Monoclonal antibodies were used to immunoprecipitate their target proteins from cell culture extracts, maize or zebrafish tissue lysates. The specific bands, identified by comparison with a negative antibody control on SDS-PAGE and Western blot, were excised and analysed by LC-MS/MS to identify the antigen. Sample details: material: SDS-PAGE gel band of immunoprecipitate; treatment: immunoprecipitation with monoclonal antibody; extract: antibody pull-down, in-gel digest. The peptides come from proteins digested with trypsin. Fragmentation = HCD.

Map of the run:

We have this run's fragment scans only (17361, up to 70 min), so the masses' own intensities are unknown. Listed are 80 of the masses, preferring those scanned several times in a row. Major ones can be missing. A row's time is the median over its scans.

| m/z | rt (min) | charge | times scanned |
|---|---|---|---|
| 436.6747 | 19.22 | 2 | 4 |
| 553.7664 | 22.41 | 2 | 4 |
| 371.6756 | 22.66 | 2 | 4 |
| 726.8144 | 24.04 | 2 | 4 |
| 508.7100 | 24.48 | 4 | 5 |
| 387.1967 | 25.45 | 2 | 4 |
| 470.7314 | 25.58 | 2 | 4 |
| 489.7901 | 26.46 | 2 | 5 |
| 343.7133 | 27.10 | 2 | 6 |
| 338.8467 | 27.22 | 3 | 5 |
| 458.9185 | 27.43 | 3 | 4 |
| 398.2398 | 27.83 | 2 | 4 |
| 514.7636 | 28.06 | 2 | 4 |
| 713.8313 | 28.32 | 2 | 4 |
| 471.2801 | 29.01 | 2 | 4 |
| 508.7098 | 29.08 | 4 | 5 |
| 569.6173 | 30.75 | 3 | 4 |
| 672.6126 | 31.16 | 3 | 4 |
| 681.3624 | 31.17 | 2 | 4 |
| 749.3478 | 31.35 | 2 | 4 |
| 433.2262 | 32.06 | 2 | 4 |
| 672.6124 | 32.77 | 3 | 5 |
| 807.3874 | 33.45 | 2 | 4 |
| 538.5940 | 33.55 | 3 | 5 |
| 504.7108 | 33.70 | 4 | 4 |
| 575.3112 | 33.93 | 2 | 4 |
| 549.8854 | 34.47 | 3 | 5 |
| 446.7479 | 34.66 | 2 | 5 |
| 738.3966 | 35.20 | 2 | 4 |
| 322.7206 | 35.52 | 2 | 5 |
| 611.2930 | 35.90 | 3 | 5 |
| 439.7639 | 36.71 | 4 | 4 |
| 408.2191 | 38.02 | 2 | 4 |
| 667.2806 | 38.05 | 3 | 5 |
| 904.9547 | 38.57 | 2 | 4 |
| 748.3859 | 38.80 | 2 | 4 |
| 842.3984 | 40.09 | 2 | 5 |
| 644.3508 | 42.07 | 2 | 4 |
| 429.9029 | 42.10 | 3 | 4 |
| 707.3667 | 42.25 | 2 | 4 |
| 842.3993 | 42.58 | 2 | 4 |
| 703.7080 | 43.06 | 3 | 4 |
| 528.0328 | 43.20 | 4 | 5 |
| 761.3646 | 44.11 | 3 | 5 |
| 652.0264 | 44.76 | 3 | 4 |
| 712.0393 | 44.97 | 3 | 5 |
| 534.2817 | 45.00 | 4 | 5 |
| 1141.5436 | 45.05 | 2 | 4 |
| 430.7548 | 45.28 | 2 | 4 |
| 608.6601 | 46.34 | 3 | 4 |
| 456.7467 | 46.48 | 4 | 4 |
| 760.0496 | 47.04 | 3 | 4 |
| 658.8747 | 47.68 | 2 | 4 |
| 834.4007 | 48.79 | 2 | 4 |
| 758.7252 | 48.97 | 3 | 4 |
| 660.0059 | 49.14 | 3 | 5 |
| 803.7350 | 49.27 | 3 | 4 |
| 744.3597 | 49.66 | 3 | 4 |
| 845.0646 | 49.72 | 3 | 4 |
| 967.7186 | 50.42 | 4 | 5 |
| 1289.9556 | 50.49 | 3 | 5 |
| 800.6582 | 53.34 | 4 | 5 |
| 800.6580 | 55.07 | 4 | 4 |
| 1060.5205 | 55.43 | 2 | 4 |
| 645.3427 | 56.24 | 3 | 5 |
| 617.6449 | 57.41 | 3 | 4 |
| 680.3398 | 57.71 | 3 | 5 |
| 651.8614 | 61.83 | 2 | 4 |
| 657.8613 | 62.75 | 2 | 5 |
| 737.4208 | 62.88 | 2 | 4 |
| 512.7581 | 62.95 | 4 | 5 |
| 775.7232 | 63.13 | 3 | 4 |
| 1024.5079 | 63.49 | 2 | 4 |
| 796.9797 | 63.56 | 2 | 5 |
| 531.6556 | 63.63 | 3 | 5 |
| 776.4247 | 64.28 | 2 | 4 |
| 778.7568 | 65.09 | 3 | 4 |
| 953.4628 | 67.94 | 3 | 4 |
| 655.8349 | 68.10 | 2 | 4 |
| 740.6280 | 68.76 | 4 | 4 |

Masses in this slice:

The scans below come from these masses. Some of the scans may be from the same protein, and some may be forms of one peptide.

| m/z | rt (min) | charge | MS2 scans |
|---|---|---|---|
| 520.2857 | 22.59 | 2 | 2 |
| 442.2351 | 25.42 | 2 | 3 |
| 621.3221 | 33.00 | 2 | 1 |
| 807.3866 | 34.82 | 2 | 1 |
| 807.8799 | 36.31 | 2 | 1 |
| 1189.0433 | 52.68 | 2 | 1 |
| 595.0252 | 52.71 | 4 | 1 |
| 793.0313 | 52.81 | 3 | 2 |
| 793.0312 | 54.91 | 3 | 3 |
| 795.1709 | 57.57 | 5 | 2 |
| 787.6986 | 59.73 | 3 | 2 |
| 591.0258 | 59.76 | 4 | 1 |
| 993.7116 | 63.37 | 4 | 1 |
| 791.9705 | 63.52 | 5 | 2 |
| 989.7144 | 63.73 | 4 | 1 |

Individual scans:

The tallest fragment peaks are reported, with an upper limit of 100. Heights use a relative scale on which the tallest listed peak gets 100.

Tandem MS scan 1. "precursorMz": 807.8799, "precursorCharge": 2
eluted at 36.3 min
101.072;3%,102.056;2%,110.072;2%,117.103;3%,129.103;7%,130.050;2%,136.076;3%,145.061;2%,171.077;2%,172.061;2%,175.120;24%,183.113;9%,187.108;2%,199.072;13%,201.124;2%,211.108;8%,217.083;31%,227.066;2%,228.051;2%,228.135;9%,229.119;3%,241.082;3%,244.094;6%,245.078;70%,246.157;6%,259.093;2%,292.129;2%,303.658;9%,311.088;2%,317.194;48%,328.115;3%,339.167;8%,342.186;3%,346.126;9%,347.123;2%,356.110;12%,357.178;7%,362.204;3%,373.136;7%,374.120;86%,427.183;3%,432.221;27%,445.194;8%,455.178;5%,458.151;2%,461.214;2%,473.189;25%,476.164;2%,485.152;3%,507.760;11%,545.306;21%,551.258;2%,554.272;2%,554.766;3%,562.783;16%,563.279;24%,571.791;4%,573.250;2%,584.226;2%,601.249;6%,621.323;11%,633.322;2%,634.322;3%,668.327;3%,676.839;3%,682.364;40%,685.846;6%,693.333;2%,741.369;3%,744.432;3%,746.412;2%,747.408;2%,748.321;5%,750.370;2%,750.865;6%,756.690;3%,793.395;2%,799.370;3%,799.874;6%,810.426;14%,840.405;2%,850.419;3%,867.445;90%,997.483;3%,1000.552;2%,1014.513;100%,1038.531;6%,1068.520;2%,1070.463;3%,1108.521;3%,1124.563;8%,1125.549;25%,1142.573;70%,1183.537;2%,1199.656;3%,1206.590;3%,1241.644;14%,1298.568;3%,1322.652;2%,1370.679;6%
Ions assigned: 1014.51 y9, 867.45 y8, 374.12 b3, 245.08 b2, 1142.57 y10, 317.19 y3, 682.36 y6, 217.08 a2, 432.22 y4, 1125.55 y10-17, 473.19 b4, 175.12 y1, 563.28 y10-17^2, 545.31 y5, 562.78 y10-18^2, 1241.64 y11, 810.43 y7, 356.11 b3-18, 621.32 y11^2, 507.76 y9^2, 228.14 int(VQ), 346.13 a3, 211.11 int(EV-18), 339.17 int(EVQ-18), 445.19 a4, 1124.56 y10-18, 357.18 int(EVQ), 246.16 y2, 1370.68 y12, 601.25 b5, 685.85 y12^2, 455.18 b4-18, 748.32 b6, 571.79 y10^2, 241.08 int(EE-18), 676.84 y12-18^2, 229.12 int(EV), 997.48 y9-17, 850.42 y8-17, 1298.57 b11, 799.37 parent-17^2, 741.37 y13-18^2, 1070.46 b9, 101.07 Imm-Q, 201.12 int(EV-28), 227.07 b2-18, 750.37 y13^2, 228.05 b2-17, 573.25 a5, 259.09 int(EE), 110.07 Imm-H, 793.40 y7-17, 1183.54 b10, 102.06 Imm-E, 461.21 int(QFGQ), 584.23 b5-17
Assignment: N(+0.98)EEVQFGQHLDAAR
Chance of being right: 98%

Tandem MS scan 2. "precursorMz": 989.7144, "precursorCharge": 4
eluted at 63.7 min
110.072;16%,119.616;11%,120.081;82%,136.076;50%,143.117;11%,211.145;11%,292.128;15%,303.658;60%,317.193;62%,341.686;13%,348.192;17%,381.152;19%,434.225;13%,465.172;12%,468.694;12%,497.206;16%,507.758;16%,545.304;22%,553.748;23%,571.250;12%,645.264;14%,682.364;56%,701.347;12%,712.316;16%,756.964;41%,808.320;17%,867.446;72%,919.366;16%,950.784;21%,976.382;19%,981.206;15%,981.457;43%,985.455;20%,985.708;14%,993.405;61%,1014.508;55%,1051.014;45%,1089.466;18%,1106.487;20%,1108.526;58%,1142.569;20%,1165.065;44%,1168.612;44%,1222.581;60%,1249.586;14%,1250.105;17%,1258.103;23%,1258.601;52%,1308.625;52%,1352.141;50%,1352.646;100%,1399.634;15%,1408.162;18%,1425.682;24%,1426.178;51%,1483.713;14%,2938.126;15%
Compared with scan 1, this peptide measures about 2341.08 Da heavier. Recurring here: that scan's y3, y5, y6, y8, y9, y9^2 and y10.
Ions assigned: 1352.65 y24^2 13C, 120.08 Imm-F, 867.45 y8, 317.19 y3, 993.41 b8, 1222.58 y21^2, 1108.53 y19^2, 682.36 y6, 1014.51 y9, 1258.60 y22^2 13C, 1308.63 y23^2, 1426.18 y25^2 13C, 136.08 Imm-Y, 1352.14 y24^2, 1051.01 y18^2, 1165.07 y20^2, 981.46 b25^3, 1425.68 y25^2, 553.75 b9^2, 1258.10 y22^2, 545.30 y5, 950.78 y25^3, 1106.49 b9, 985.46 parent-17^4, 1142.57 y10, 976.38 b8-17, 381.15 b3, 1089.47 b9-17, 808.32 b6, 348.19 int(LFS), 507.76 y9^2, 712.32 b12-18^2, 110.07 Imm-H, 919.37 b7-17, 497.21 b8^2, 292.13 int(YQ), 985.71 parent-17^4 13C, 1249.59 y22-17^2, 645.26 b5, 434.23 y8^2, 341.69 y6^2, 465.17 b4-17, 468.69 b7^2
Assignment: QDHTYYQGLFSTADLDSMLRNEEVQFGQHLDAAR
Chance of being right: 99%

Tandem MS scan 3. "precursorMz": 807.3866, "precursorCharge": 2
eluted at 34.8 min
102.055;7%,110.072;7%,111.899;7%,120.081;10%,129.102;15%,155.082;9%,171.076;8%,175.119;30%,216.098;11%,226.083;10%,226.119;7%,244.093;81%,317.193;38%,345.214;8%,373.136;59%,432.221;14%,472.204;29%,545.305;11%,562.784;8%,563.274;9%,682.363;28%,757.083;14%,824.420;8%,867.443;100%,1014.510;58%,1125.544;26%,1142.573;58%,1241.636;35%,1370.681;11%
Against scan 1, the neutral mass is about 0.99 Da lighter. The peaks in common include that scan's y4, y5, y6, y8, y9, y10, y11 and y12. Moved by the same mass: that scan's b2 to 244.09, b3 to 373.14, b4 to 472.20.
Ions assigned: 867.44 y8, 244.09 b2, 373.14 b3, 1142.57 y10, 1014.51 y9, 317.19 y3, 1241.64 y11, 175.12 y1, 472.20 b4, 682.36 y6, 1125.54 y10-17, 432.22 y4, 216.10 a2, 1370.68 y12, 545.31 y5, 226.08 b2-18, 120.08 Imm-F, 563.27 y10-17^2, 562.78 y10-18^2, 102.06 Imm-E, 110.07 Imm-H
Assignment: NEEVQFGQHLDAAR
Chance of being right: 99%

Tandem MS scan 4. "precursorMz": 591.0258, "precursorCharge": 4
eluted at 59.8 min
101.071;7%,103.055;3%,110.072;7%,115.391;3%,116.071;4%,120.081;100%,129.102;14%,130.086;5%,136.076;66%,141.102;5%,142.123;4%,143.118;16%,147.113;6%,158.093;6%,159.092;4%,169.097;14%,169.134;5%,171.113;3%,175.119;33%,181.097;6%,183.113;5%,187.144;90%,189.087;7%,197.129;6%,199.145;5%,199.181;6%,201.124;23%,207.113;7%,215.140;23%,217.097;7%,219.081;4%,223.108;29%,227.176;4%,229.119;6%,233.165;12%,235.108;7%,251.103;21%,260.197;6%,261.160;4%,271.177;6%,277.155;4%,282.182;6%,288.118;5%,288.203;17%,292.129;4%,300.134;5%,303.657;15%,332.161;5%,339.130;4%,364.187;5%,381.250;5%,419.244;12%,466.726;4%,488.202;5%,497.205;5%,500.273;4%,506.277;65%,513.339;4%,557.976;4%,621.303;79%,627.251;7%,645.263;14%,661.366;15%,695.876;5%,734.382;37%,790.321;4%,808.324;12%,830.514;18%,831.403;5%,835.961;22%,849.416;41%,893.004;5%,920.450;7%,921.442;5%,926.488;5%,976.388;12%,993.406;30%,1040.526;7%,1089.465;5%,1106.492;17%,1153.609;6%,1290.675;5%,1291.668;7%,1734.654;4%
Relative to scan 2, the neutral mass is about 1594.75 Da lighter. Recurring here: that scan's b5, b6, b8, b8^2 and b9.
Ions assigned: 120.08 Imm-F, 621.30 y5, 136.08 Imm-Y, 506.28 y4, 849.42 y7, 734.38 y6, 175.12 y1, 993.41 b8, 201.12 int(DL-28), 288.20 y2, 1106.49 b9, 143.12 int(GL-28), 645.26 b5, 808.32 b6, 419.24 y3, 976.39 b8-17, 233.17 int(LF-28), 101.07 a1, 207.11 int(FS-28), 920.45 y8, 189.09 int(ST), 627.25 b5-18, 235.11 int(FS), 217.10 int(FS-18), 110.07 Imm-H, 271.18 y2-17, 158.09 y1-17, 229.12 int(DL), 497.21 b8^2, 332.16 int(SML), 1089.47 b9-17, 488.20 b8-18^2, 288.12 int(TAD), 831.40 y7-18, 790.32 b6-18, 292.13 int(YQ), 219.08 int(SM), 261.16 int(LF), 171.11 int(GL)
Assignment: QDHTYYQGLFSTADLDSMLR
Chance of being right: 99%
Probable co-eluting peptide: TLSYLLPAIVHINHQPFLER (4+, m/z 591.08): 215.14 b2, 661.37 y5, 926.49 y7, 1040.53 y8, 1153.61 y9, 1290.68 y10

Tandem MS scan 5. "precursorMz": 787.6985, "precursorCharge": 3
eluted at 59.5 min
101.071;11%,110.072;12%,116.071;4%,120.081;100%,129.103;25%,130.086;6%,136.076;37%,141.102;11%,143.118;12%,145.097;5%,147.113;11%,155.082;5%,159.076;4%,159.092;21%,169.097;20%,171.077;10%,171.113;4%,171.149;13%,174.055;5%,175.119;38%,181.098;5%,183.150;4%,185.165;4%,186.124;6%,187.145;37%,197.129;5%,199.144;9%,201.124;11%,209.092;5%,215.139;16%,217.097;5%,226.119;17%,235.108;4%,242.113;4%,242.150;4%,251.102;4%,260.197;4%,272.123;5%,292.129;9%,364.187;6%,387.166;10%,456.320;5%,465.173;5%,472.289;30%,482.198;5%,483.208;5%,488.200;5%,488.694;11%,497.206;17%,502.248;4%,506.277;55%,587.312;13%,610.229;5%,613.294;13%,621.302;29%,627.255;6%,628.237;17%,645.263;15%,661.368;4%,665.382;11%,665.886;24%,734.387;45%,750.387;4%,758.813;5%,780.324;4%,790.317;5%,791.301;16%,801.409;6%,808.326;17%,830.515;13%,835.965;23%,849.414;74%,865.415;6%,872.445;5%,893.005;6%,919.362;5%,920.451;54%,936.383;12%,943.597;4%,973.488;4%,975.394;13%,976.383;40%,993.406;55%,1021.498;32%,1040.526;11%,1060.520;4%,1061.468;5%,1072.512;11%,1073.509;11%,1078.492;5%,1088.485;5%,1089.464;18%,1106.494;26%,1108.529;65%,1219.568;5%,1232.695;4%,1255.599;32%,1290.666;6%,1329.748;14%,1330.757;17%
The same neutral mass as scan 4, in a different charge state and at about the same time. Shared peaks include scan 4's b8^2, b9, y1, y4, y5, y6, y7 and y8.
Ions assigned: 120.08 Imm-F, 849.41 y7, 1108.53 y10, 993.41 b8, 506.28 y4, 920.45 y8, 734.39 y6, 976.38 b8-17, 175.12 y1, 136.08 Imm-Y, 1255.60 y11, 1021.50 y9, 621.30 y5, 1106.49 b9, 1089.46 b9-17, 497.21 b8^2, 628.24 b5-17, 808.33 b6, 791.30 b6-17, 645.26 b5, 975.39 b8-18, 143.12 int(GL-28), 936.38 b7, 110.07 Imm-H, 488.69 b8-17^2, 101.07 a1, 292.13 int(YQ), 627.26 b5-18, 1088.49 b9-18, 482.20 b4, 1078.49 a9, 488.20 b8-18^2, 465.17 b4-17, 919.36 b7-17, 217.10 int(FS-18), 790.32 b6-18, 235.11 int(FS), 502.25 y9-18^2, 171.11 int(GL)
Assignment: QDHTYYQGLFSTADLDSMLR
Chance of being right: 99%

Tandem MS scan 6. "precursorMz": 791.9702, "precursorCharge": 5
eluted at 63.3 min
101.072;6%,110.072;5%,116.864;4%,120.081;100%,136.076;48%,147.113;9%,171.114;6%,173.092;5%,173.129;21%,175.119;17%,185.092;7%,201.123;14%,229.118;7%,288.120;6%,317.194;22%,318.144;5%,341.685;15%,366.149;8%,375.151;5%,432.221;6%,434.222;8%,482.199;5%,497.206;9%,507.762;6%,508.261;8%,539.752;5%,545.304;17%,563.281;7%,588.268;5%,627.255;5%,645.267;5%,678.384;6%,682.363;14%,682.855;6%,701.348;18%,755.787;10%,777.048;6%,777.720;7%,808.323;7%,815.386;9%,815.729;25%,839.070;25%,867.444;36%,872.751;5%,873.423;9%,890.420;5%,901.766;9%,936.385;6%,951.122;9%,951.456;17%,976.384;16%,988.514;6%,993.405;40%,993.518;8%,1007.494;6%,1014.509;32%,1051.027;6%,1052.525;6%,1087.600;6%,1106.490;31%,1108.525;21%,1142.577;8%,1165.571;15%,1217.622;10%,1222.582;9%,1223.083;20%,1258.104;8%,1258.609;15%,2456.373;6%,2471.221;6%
The same neutral mass as scan 2, at another charge and at about the same time. Recurring here: scan 2's y8^2, y9, y9^2, y10, y18^2, y19^2, y21^2 and y22^2.
Ions assigned: 120.08 Imm-F, 136.08 Imm-Y, 993.41 b8, 867.44 y8, 1014.51 y9, 1106.49 b9, 839.07 y22^3, 317.19 y3, 1108.53 y19^2, 1223.08 y21^2 13C, 545.30 y5, 175.12 y1, 976.38 b8-17, 1258.61 y22^2 13C, 341.69 y6^2, 682.36 y6, 201.12 int(DL-28), 815.39 y21^3, 1222.58 y21^2, 901.77 y24^3, 497.21 b8^2, 434.22 y8^2, 1142.58 y10, 1258.10 y22^2, 563.28 y10-17^2, 808.32 b6, 229.12 int(DL), 171.11 int(GL), 1007.49 y17^2, 1051.03 y18^2, 936.39 b7, 101.07 a1, 777.05 y20^3, 288.12 int(TAD), 507.76 y9^2, 432.22 y4, 872.75 y23^3, 173.09 int(TA), 375.15 int(STAD), 482.20 b4, 645.27 b5, 627.26 b5-18, 110.07 Imm-H
Assignment: QDHTYYQGLFSTADLDSMLRNEEVQFGQHLDAAR
Chance of being right: 99%

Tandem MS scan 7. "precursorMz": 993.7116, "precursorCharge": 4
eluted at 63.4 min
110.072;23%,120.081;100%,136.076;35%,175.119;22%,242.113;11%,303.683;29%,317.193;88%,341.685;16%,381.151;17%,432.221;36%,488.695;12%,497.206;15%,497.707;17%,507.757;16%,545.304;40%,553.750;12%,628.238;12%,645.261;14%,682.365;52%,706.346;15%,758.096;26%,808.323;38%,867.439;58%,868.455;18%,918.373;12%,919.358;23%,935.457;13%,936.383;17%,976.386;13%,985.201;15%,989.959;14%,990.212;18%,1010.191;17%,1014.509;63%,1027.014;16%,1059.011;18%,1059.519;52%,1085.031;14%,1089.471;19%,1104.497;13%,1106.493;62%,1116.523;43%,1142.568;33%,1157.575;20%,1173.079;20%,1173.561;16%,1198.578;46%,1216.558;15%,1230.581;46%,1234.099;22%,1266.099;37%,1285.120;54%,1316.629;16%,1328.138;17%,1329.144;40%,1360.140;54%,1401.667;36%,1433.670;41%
Compared with scan 2, the neutral mass is about 15.99 Da heavier. Recurring here: scan 2's y3, y5, y6, y6^2, y8, y9, y9^2 and y10. Shifted by that mass, divided by the ion's charge: scan 2's y18^2 to 1059.01, y19^2 to 1116.52, y21^2 to 1230.58, y22^2 to 1266.10, y23^2 to 1316.63.
Ions assigned: 120.08 Imm-F, 317.19 y3, 1014.51 y9, 1106.49 b9, 867.44 y8, 1360.14 y24^2, 682.37 y6, 1230.58 y21^2, 1198.58 y21-64^2, 1116.52 y19^2, 1433.67 y25^2, 545.30 y5, 808.32 b6, 1266.10 y22^2, 432.22 y4, 1401.67 y25-64^2, 136.08 Imm-Y, 1142.57 y10, 919.36 b7-17, 110.07 Imm-H, 1234.10 y22-64^2, 175.12 y1, 1089.47 b9-17, 1059.01 y18^2, 1328.14 y24-64^2, 936.38 b7, 497.71 b8^2 13C, 381.15 b3, 1316.63 y23^2, 1027.01 y18-64^2, 341.69 y6^2, 507.76 y9^2, 706.35 y18^3, 497.21 b8^2, 645.26 b5, 976.39 b8-17, 918.37 b7-18, 553.75 b9^2, 628.24 b5-17, 488.70 b8-17^2
Assignment: QDHTYYQGLFSTADLDSM(+15.99)LRNEEVQFGQHLDAAR
Chance of being right: 99%

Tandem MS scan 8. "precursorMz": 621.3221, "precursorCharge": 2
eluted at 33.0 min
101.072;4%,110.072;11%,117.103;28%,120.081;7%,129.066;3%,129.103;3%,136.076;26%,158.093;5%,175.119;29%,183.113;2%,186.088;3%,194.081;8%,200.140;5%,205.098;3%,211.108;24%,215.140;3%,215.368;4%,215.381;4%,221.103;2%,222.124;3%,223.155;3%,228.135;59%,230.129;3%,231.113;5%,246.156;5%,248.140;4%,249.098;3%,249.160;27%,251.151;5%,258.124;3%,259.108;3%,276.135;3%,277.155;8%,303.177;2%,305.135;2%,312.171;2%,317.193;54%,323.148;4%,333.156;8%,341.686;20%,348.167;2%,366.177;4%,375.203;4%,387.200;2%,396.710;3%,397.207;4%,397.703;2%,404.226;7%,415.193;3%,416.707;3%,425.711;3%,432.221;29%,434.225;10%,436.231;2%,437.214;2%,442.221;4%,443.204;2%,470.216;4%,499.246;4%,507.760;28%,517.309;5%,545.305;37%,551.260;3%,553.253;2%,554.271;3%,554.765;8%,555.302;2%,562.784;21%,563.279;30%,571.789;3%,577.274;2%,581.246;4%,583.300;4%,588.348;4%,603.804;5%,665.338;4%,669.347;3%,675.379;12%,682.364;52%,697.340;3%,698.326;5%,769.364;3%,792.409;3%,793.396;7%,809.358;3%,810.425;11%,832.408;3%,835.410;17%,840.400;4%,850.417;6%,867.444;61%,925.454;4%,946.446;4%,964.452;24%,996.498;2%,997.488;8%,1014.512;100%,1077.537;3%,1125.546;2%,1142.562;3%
Relative to scan 3, the neutral mass is about 372.13 Da lighter. The peaks in common include that scan's y1, y3, y5, y6, y8, y9 and y10.
Ions assigned: 1014.51 y9, 867.44 y8, 228.14 b2, 317.19 y3, 682.36 y6, 545.31 y5, 563.28 y10-17^2, 175.12 y1, 432.22 b4, 507.76 y9^2, 211.11 b2-17, 562.78 y10-18^2, 341.69 y6^2, 110.07 Imm-H, 810.43 b7, 434.23 y8^2, 333.16 int(QFG), 997.49 y9-17, 793.40 b7-17, 120.08 Imm-F, 850.42 y8-17, 251.15 int(HL), 246.16 y2, 158.09 y1-17, 200.14 a2, 397.21 b7-17^2, 248.14 int(QF-28), 101.07 Imm-Q, 499.25 y9-17^2, 375.20 b3, 665.34 y6-17, 925.45 b8, 470.22 int(FGQH), 366.18 int(HLD), 323.15 int(GQH), 425.71 y8-17^2, 396.71 b7-18^2, 223.16 int(HL-28), 669.35 a6, 697.34 b6, 186.09 int(GQ), 792.41 b7-18, 1142.56 y10, 205.10 int(FG), 571.79 y10^2, 276.14 int(QF), 437.21 int(HLDA), 436.23 int(GQHL), 1125.55 y10-17, 996.50 b9
Assignment: VQFGQHLDAAR
Chance of being right: 99%

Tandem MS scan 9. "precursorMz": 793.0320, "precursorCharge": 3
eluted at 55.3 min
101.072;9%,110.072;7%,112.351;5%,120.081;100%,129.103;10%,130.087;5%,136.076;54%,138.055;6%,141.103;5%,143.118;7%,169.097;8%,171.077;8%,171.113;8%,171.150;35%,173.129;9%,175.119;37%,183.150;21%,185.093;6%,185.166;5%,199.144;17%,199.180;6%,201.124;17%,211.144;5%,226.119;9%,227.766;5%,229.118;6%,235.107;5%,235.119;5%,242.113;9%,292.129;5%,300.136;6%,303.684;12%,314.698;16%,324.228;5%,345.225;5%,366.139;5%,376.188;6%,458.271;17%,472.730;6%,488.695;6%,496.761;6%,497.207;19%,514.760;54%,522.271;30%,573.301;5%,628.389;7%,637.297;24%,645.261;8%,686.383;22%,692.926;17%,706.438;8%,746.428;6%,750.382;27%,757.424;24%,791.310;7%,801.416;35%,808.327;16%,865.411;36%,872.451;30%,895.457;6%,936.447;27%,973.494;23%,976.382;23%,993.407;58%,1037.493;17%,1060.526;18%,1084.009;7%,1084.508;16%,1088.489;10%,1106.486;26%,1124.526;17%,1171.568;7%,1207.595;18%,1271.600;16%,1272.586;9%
Compared with scan 4, this peptide measures about 16.00 Da heavier. Shared peaks include that scan's b5, b6, b8, b8^2, b9 and y1. Moved by the same mass: that scan's y4 to 522.27, y5 to 637.30, y6 to 750.38, y7 to 865.41, y8 to 936.45.
Ions assigned: 120.08 Imm-F, 993.41 b8, 136.08 Imm-Y, 175.12 y1, 865.41 y7, 801.42 y7-64, 872.45 y8-64, 522.27 y4, 750.38 y6, 936.45 y8, 1106.49 b9, 637.30 y5, 973.49 y9-64, 976.38 b8-17, 686.38 y6-64, 497.21 b8^2, 1207.60 y11-64, 1060.53 y10-64, 1037.49 y9, 201.12 int(DL-28), 1124.53 y10, 458.27 y4-64, 1271.60 y11, 808.33 b6, 1088.49 b9-18, 101.07 a1, 645.26 b5, 171.11 int(GL), 143.12 int(GL-28), 110.07 Imm-H, 488.70 b8-17^2, 229.12 int(DL), 573.30 y5-64, 292.13 int(YQ), 235.11 int(FS)
Assignment: QDHTYYQGLFSTADLDSM(+15.99)LR
Chance of being right: 99%

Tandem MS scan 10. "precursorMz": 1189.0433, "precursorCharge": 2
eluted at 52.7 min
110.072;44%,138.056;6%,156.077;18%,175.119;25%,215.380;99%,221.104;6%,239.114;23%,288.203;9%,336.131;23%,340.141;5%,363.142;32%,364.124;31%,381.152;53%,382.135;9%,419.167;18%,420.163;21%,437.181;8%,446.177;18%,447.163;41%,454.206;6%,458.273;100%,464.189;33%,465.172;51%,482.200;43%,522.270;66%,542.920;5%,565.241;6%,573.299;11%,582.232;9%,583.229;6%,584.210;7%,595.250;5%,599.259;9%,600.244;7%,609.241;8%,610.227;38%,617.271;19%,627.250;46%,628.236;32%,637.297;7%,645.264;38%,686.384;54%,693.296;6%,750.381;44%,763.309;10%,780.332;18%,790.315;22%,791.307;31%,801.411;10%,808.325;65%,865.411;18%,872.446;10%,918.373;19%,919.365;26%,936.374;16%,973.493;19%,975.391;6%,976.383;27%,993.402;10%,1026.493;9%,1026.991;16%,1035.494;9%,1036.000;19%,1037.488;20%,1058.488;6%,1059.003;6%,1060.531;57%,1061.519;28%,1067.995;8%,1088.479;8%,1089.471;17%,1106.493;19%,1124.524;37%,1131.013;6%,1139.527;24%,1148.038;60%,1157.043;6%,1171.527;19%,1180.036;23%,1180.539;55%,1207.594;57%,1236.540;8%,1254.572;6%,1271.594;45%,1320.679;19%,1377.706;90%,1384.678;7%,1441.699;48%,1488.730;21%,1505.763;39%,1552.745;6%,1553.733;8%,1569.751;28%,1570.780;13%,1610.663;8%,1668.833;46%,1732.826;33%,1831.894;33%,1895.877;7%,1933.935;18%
Same neutral mass as scan 9, in a different charge state, but 3 min earlier. Recurring here: scan 9's y1, y4, y5, y6, y7, y9, y10 and y11.
Ions assigned: 458.27 y4-64, 1377.71 y13-64, 522.27 y4, 808.33 b6, 1207.59 y11-64, 1060.53 y10-64, 1180.54 parent-17^2, 686.38 y6-64, 381.15 b3, 465.17 b4-17, 1441.70 y13, 627.25 b5-18, 1668.83 y15-64, 1271.59 y11, 750.38 y6, 110.07 Imm-H, 482.20 b4, 1505.76 y14-64, 645.26 b5, 1124.52 y10, 1831.89 y16-64, 464.19 b4-18, 1732.83 y15, 628.24 b5-17, 363.14 b3-18, 791.31 b6-17, 364.12 b3-17, 1569.75 y14, 976.38 b8-17, 919.37 b7-17, 175.12 y1, 1180.04 parent-18^2, 239.11 int(HT), 790.32 b6-18, 1037.49 y9, 617.27 a5, 1320.68 y12-64, 918.37 b7-18, 1106.49 b9, 973.49 y9-64, 780.33 a6, 865.41 y7, 1089.47 b9-17, 573.30 y5-64, 993.40 b8, 872.45 y8-64, 801.41 y7-64, 288.20 y2, 1088.48 b9-18, 1610.66 b14-17, 1236.54 b10-17, 1384.68 y12, 637.30 y5, 1895.88 y16, 221.10 int(HT-18), 1157.04 parent-64^2, 1552.75 y14-17, 1254.57 y11-17, 454.21 a4, 1058.49 y18-18^2, 975.39 b8-18, 565.24 int(HTYY)
Assignment: QDHTYYQGLFSTADLDSM(+15.99)LR
Chance of being right: 99%

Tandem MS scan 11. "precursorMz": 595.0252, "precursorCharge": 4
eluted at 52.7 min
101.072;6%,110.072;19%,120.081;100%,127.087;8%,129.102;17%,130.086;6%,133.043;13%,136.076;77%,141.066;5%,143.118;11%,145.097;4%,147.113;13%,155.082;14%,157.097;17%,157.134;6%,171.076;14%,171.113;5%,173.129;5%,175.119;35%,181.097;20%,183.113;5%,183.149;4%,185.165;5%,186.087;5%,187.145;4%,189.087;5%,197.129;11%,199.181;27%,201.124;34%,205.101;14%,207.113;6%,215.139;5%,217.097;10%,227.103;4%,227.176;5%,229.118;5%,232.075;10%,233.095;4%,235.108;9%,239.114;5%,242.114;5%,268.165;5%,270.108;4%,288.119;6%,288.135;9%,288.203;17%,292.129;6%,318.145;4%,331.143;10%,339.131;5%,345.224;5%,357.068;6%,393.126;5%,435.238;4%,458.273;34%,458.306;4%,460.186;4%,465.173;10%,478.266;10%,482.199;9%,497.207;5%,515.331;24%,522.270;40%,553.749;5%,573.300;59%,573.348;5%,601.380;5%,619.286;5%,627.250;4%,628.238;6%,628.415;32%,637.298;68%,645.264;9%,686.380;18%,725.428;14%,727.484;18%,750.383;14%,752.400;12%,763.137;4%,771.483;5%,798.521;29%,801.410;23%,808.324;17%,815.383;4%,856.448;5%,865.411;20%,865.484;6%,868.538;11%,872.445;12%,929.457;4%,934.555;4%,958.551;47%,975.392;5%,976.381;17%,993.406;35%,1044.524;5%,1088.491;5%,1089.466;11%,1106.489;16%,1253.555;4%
Same neutral mass as scan 10, in a different charge state and at about the same time. The peaks in common include scan 10's b8, b9, y1, y2, y4, y5, y6 and y7.
Ions assigned: 120.08 Imm-F, 136.08 Imm-Y, 637.30 y5, 573.30 y5-64, 522.27 y4, 993.41 b8, 175.12 y1, 458.27 y4-64, 201.12 int(DL-28), 801.41 y7-64, 865.41 y7, 110.07 Imm-H, 686.38 y6-64, 808.32 b6, 976.38 b8-17, 288.20 y2, 1106.49 b9, 171.08 int(ST-18), 750.38 y6, 872.45 y8-64, 1089.47 b9-17, 143.12 int(GL-28), 217.10 int(FS-18), 465.17 b4-17, 645.26 b5, 482.20 b4, 235.11 int(FS), 207.11 int(FS-28), 628.24 b5-17, 101.07 a1, 288.12 int(TAD), 292.13 int(YQ), 189.09 int(ST), 619.29 y5-18, 171.11 int(GL), 186.09 int(QG), 229.12 int(DL), 553.75 b9^2, 497.21 b8^2, 975.39 b8-18, 239.11 int(HT), 627.25 b5-18, 435.24 y3, 270.11 int(TAD-18), 1253.56 b10, 460.19 b7-17^2
Assignment: QDHTYYQGLFSTADLDSM(+15.99)LR
Chance of being right: 99%

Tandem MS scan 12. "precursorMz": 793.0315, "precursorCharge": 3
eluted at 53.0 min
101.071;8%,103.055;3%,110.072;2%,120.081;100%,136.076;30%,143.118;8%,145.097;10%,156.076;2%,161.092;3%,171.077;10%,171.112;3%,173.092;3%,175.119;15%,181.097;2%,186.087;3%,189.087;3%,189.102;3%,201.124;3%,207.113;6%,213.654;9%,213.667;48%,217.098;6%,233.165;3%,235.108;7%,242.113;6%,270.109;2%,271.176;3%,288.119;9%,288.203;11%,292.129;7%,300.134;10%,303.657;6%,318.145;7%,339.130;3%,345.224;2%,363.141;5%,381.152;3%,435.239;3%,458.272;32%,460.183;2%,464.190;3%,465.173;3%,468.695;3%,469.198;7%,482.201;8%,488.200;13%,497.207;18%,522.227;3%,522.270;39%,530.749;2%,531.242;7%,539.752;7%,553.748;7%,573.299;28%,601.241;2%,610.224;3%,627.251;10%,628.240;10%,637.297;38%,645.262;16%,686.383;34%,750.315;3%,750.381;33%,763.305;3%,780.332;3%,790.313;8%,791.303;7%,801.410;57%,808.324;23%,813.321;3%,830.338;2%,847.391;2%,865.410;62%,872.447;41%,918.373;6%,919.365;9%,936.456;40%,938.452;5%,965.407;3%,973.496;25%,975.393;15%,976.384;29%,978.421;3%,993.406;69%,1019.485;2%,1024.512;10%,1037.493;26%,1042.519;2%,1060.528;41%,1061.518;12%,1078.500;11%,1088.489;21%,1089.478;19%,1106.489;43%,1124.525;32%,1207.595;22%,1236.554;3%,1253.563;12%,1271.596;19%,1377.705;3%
Same neutral mass as scan 10, at another charge and at about the same time. The peaks in common include that scan's y2, y4, y5, y6, y7, y9, y10 and y11.
Ions assigned: 120.08 Imm-F, 993.41 b8, 865.41 y7, 801.41 y7-64, 1106.49 b9, 872.45 y8-64, 1060.53 y10-64, 522.27 y4, 637.30 y5, 686.38 y6-64, 750.38 y6, 1124.53 y10, 458.27 y4-64, 136.08 Imm-Y, 976.38 b8-17, 573.30 y5-64, 1037.49 y9, 973.50 y9-64, 808.32 b6, 1207.60 y11-64, 1088.49 b9-18, 1271.60 y11, 497.21 b8^2, 645.26 b5, 975.39 b8-18, 175.12 y1, 488.20 b8-18^2, 1253.56 b10, 288.20 y2, 1078.50 a9, 145.10 int(TA-28), 171.08 int(ST-18), 628.24 b5-17, 627.25 b5-18, 919.37 b7-17, 288.12 int(TAD), 101.07 a1, 482.20 b4, 790.31 b6-18, 143.12 int(GL-28), 791.30 b6-17, 292.13 int(YQ), 553.75 b9^2, 235.11 int(FS), 918.37 b7-18, 217.10 int(FS-18), 207.11 int(FS-28), 363.14 b3-18, 271.18 y2-17, 464.19 b4-18, 161.09 int(ST-28), 435.24 y3, 965.41 a8, 186.09 int(QG), 468.70 b7^2, 1377.71 y13-64, 465.17 b4-17, 780.33 a6, 381.15 b3, 171.11 int(GL), 189.09 int(ST), 173.09 int(TA), 460.18 b7-17^2, 847.39 y7-18, 110.07 Imm-H, 1019.49 y9-18, 270.11 int(TAD-18)
Assignment: QDHTYYQGLFSTADLDSM(+15.99)LR
Chance of being right: 99%

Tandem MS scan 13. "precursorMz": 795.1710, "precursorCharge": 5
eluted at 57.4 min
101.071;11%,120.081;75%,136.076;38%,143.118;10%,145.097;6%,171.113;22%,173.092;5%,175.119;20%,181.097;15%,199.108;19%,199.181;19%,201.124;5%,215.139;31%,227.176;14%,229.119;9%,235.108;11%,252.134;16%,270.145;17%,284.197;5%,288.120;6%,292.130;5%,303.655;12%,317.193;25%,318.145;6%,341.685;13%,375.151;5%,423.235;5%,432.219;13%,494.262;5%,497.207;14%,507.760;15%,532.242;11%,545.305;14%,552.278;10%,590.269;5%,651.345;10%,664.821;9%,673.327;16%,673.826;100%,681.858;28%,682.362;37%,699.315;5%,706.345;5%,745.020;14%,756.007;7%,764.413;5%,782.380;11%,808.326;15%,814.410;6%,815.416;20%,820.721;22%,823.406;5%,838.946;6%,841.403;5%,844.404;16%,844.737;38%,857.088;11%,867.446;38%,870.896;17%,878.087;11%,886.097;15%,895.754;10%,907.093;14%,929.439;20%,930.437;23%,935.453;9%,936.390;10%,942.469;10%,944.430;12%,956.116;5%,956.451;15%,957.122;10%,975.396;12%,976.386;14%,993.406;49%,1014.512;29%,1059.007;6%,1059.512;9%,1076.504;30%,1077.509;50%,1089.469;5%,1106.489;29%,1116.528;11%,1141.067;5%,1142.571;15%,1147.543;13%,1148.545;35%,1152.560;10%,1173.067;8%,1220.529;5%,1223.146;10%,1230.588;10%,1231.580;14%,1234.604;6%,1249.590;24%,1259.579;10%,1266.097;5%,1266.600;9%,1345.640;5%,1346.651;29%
The same neutral mass as scan 7, at another charge, but 6 min earlier. Recurring here: scan 7's y9, y9^2, y10, y18^2, y18^3, y19^2, y21^2 and y22^2.
Ions assigned: 120.08 Imm-F, 993.41 b8, 136.08 Imm-Y, 867.45 y8, 844.74 y22^3 13C, 682.36 y6, 1106.49 b9, 1014.51 y9, 317.19 y3, 171.11 int(GL), 820.72 y21^3, 175.12 y1, 870.90 b15^2, 844.40 y22^3, 507.76 y9^2, 808.33 b6, 956.45 y25^3 13C, 1142.57 y10, 497.21 b8^2, 976.39 b8-17, 907.09 y24^3, 545.31 y5, 341.69 y6^2, 432.22 y4, 975.40 b8-18, 782.38 y20^3, 235.11 int(FS), 1116.53 y19^2, 878.09 y23^3, 101.07 a1, 936.39 b7, 1230.59 y21^2, 143.12 int(GL-28), 229.12 int(DL), 1266.60 y22^2 13C, 1059.51 y18^2 13C, 1173.07 y20^2, 288.12 int(TAD), 145.10 int(TA-28), 1059.01 y18^2, 292.13 int(YQ), 706.35 y18^3, 1089.47 b9-17, 173.09 int(TA), 375.15 int(STAD), 956.12 y25^3, 201.12 int(DL-28), 1266.10 y22^2, 1141.07 y20-64^2
Assignment: QDHTYYQGLFSTADLDSM(+15.99)LRNEEVQFGQHLDAAR
Chance of being right: 99%
Probable co-eluting peptide: ELPTAFDYVEFTR (2+, m/z 794.39): 423.24 y3, 552.28 y4, 651.35 y5, 814.41 y6, 929.44 y7, 1076.50 y8, 1147.54 y9, 1345.64 y11

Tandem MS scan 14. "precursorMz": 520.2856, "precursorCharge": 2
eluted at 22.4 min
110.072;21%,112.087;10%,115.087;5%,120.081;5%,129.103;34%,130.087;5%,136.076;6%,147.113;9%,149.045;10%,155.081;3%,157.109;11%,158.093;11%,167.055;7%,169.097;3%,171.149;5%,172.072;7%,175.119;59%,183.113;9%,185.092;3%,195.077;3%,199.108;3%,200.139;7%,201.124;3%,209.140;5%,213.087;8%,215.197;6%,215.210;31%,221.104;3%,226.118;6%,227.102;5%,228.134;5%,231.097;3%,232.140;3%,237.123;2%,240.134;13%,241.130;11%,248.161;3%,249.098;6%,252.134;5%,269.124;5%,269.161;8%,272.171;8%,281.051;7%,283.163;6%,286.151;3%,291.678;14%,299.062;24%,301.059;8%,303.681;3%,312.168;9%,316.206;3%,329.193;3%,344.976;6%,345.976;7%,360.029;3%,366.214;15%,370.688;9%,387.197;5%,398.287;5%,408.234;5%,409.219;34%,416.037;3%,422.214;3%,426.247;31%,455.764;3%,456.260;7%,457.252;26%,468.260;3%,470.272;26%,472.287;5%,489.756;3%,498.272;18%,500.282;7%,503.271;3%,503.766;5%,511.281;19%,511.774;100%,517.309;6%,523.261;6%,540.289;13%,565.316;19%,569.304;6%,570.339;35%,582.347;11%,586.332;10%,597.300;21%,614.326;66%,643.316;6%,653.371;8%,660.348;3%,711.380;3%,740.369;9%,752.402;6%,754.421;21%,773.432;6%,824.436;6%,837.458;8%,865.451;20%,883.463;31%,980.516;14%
Ions assigned: 511.77 parent-17^2, 614.33 b5, 175.12 y1, 409.22 y4-17, 426.25 y4, 883.46 y8, 754.42 y7, 597.30 b5-17, 865.45 b8, 511.28 parent-18^2, 540.29 y5, 158.09 y1-17, 157.11 y1-18, 586.33 a5, 112.09 Imm-R-17, 312.17 y3-17, 653.37 y6, 837.46 a8, 213.09 int(ET-18), 200.14 int(LN-28), 500.28 b4, 523.26 y5-17, 472.29 a4, 228.13 int(LN), 387.20 b3, 269.12 b2-17, 408.23 y4-18, 252.13 int(PPG), 711.38 b6, 329.19 y3, 231.10 int(ET), 286.15 b2, 232.14 y2, 155.08 int(PG)
Assignment: RETLNPPGR
Chance of being right: 99%

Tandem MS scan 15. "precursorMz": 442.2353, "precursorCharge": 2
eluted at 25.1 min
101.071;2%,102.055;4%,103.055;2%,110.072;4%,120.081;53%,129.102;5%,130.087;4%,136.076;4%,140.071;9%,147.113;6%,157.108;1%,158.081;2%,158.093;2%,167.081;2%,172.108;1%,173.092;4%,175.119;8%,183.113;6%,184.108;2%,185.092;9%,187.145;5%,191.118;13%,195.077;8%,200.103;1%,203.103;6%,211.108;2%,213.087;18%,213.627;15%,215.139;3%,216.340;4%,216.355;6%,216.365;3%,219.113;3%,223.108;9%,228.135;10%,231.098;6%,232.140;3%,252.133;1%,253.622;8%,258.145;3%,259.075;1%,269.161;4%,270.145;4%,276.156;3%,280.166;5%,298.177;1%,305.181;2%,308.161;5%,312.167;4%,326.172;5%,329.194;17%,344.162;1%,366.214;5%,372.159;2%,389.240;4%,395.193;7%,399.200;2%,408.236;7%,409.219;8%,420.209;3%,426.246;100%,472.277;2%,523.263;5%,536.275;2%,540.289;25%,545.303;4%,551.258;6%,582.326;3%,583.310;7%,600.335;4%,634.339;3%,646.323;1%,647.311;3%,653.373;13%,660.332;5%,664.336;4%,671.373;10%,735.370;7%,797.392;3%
Relative to scan 14, this peptide measures about 156.10 Da lighter. Recurring here: that scan's y1, y2, y3, y4, y5 and y6. Shifted by that mass: scan 14's b3 to 231.10 (b2 here).
Ions assigned: 426.25 y4, 540.29 y5, 213.09 b2-18, 329.19 y3, 213.63 y4^2, 653.37 y6, 228.14 int(LN), 409.22 y4-17, 175.12 y1, 408.24 y4-18, 203.10 a2, 231.10 b2, 326.17 b3-18, 523.26 y5-17, 187.15 int(TL-28), 312.17 y3-17, 102.06 a1, 232.14 y2, 215.14 int(TL), 158.09 y1-17, 157.11 y1-18, 252.13 int(PPG)
Assignment: ETLNPPGR
Chance of being right: 99%
Probable co-eluting peptide: FAQM(+15.99)LEK (2+, m/z 441.72): 147.11 y1, 219.11 b2, 276.16 y2, 389.24 y3, 536.28 y4, 664.34 y5, 735.37 y6

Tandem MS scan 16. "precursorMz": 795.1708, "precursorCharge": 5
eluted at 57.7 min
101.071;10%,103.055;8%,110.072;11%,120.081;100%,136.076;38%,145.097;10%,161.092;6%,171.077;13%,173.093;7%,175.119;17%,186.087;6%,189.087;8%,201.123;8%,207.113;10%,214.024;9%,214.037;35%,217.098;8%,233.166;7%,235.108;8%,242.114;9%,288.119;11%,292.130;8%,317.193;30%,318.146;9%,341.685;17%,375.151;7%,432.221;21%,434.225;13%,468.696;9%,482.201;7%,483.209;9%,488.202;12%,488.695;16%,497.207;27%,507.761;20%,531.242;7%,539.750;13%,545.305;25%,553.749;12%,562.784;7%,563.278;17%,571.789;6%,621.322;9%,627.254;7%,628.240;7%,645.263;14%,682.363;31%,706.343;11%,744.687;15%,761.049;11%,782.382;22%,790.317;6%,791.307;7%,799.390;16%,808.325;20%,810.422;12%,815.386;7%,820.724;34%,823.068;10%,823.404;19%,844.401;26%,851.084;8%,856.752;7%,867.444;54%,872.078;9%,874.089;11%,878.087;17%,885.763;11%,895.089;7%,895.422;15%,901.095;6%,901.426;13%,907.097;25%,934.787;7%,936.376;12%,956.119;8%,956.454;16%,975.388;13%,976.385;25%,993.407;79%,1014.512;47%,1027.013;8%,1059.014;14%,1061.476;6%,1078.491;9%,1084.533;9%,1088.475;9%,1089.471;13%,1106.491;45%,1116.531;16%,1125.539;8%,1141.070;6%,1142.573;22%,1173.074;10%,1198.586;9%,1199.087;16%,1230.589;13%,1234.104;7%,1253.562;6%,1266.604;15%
The same neutral mass as scan 7, at another charge, but 6 min earlier. Recurring here: that scan's y8, y9, y9^2, y10, y18^2, y18^3, y19^2 and y21^2.
Ions assigned: 120.08 Imm-F, 993.41 b8, 867.44 y8, 1014.51 y9, 1106.49 b9, 136.08 Imm-Y, 820.72 y21^3, 682.36 y6, 317.19 y3, 497.21 b8^2, 844.40 y22^3, 545.31 y5, 976.39 b8-17, 907.10 y24^3, 1142.57 y10, 782.38 y20^3, 432.22 y4, 808.33 b6, 507.76 y9^2, 341.69 y6^2, 878.09 y23^3, 563.28 y10-17^2, 175.12 y1, 956.45 y25^3 13C, 1116.53 y19^2, 488.70 b8-17^2, 1199.09 y21-64^2 13C, 744.69 y19^3, 1059.01 y18^2, 645.26 b5, 975.39 b8-18, 1230.59 y21^2, 434.23 y8^2, 1089.47 b9-17, 171.08 int(ST-18), 488.20 b8-18^2, 553.75 b9^2, 810.42 y7, 936.38 b7, 706.34 y18^3, 110.07 Imm-H, 288.12 int(TAD), 1173.07 y20^2, 101.07 a1, 207.11 int(FS-28), 145.10 int(TA-28), 1084.53 y19-64^2, 468.70 b7^2, 621.32 y11^2, 1088.48 b9-18, 1198.59 y21-64^2, 1078.49 a9, 1027.01 y18-64^2, 217.10 int(FS-18), 235.11 int(FS), 292.13 int(YQ), 956.12 y25^3, 189.09 int(ST), 1125.54 y10-17, 627.25 b5-18, 482.20 b4, 173.09 int(TA), 375.15 int(STAD), 791.31 b6-17, 628.24 b5-17, 562.78 y10-18^2, 571.79 y10^2, 1253.56 b10, 790.32 b6-18, 186.09 int(QG), 161.09 int(ST-28), 1141.07 y20-64^2
Assignment: QDHTYYQGLFSTADLDSM(+15.99)LRNEEVQFGQHLDAAR
Chance of being right: 99%

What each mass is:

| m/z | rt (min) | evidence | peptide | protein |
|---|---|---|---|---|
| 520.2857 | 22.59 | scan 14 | RETLNPPGR | RIOX1 |
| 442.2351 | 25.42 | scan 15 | ETLNPPGR | RIOX1 |
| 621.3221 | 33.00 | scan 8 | VQFGQHLDAAR | RIOX1 |
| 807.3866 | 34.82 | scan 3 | NEEVQFGQHLDAAR | RIOX1 |
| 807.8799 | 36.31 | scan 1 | N(+0.98)EEVQFGQHLDAAR | RIOX1 |
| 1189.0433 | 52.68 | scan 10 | QDHTYYQGLFSTADLDSM(+15.99)LR | RIOX1 |
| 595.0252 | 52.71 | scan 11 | QDHTYYQGLFSTADLDSM(+15.99)LR | RIOX1 |
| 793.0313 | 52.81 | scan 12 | QDHTYYQGLFSTADLDSM(+15.99)LR | RIOX1 |
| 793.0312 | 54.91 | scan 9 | QDHTYYQGLFSTADLDSM(+15.99)LR | RIOX1 |
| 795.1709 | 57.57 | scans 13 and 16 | QDHTYYQGLFSTADLDSM(+15.99)LRNEEVQFGQHLDAAR | RIOX1 |
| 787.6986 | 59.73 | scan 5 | QDHTYYQGLFSTADLDSMLR | RIOX1 |
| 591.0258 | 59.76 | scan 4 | QDHTYYQGLFSTADLDSMLR | RIOX1 |
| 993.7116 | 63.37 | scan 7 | QDHTYYQGLFSTADLDSM(+15.99)LRNEEVQFGQHLDAAR | RIOX1 |
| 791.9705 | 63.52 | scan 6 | QDHTYYQGLFSTADLDSMLRNEEVQFGQHLDAAR | RIOX1 |
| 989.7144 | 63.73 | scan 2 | QDHTYYQGLFSTADLDSMLRNEEVQFGQHLDAAR | RIOX1 |

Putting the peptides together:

- Scans 1, 2, 3, 4, 5, 6, 7, 8, 9, 10, 11, 12, 13, 14, 15 and 16: 6 peptides of Ribosomal oxygenase 1 (RIOX1, Q9H6W3, Homo sapiens). These scans cover residues 233-266 and 272-280 of its 641 residues.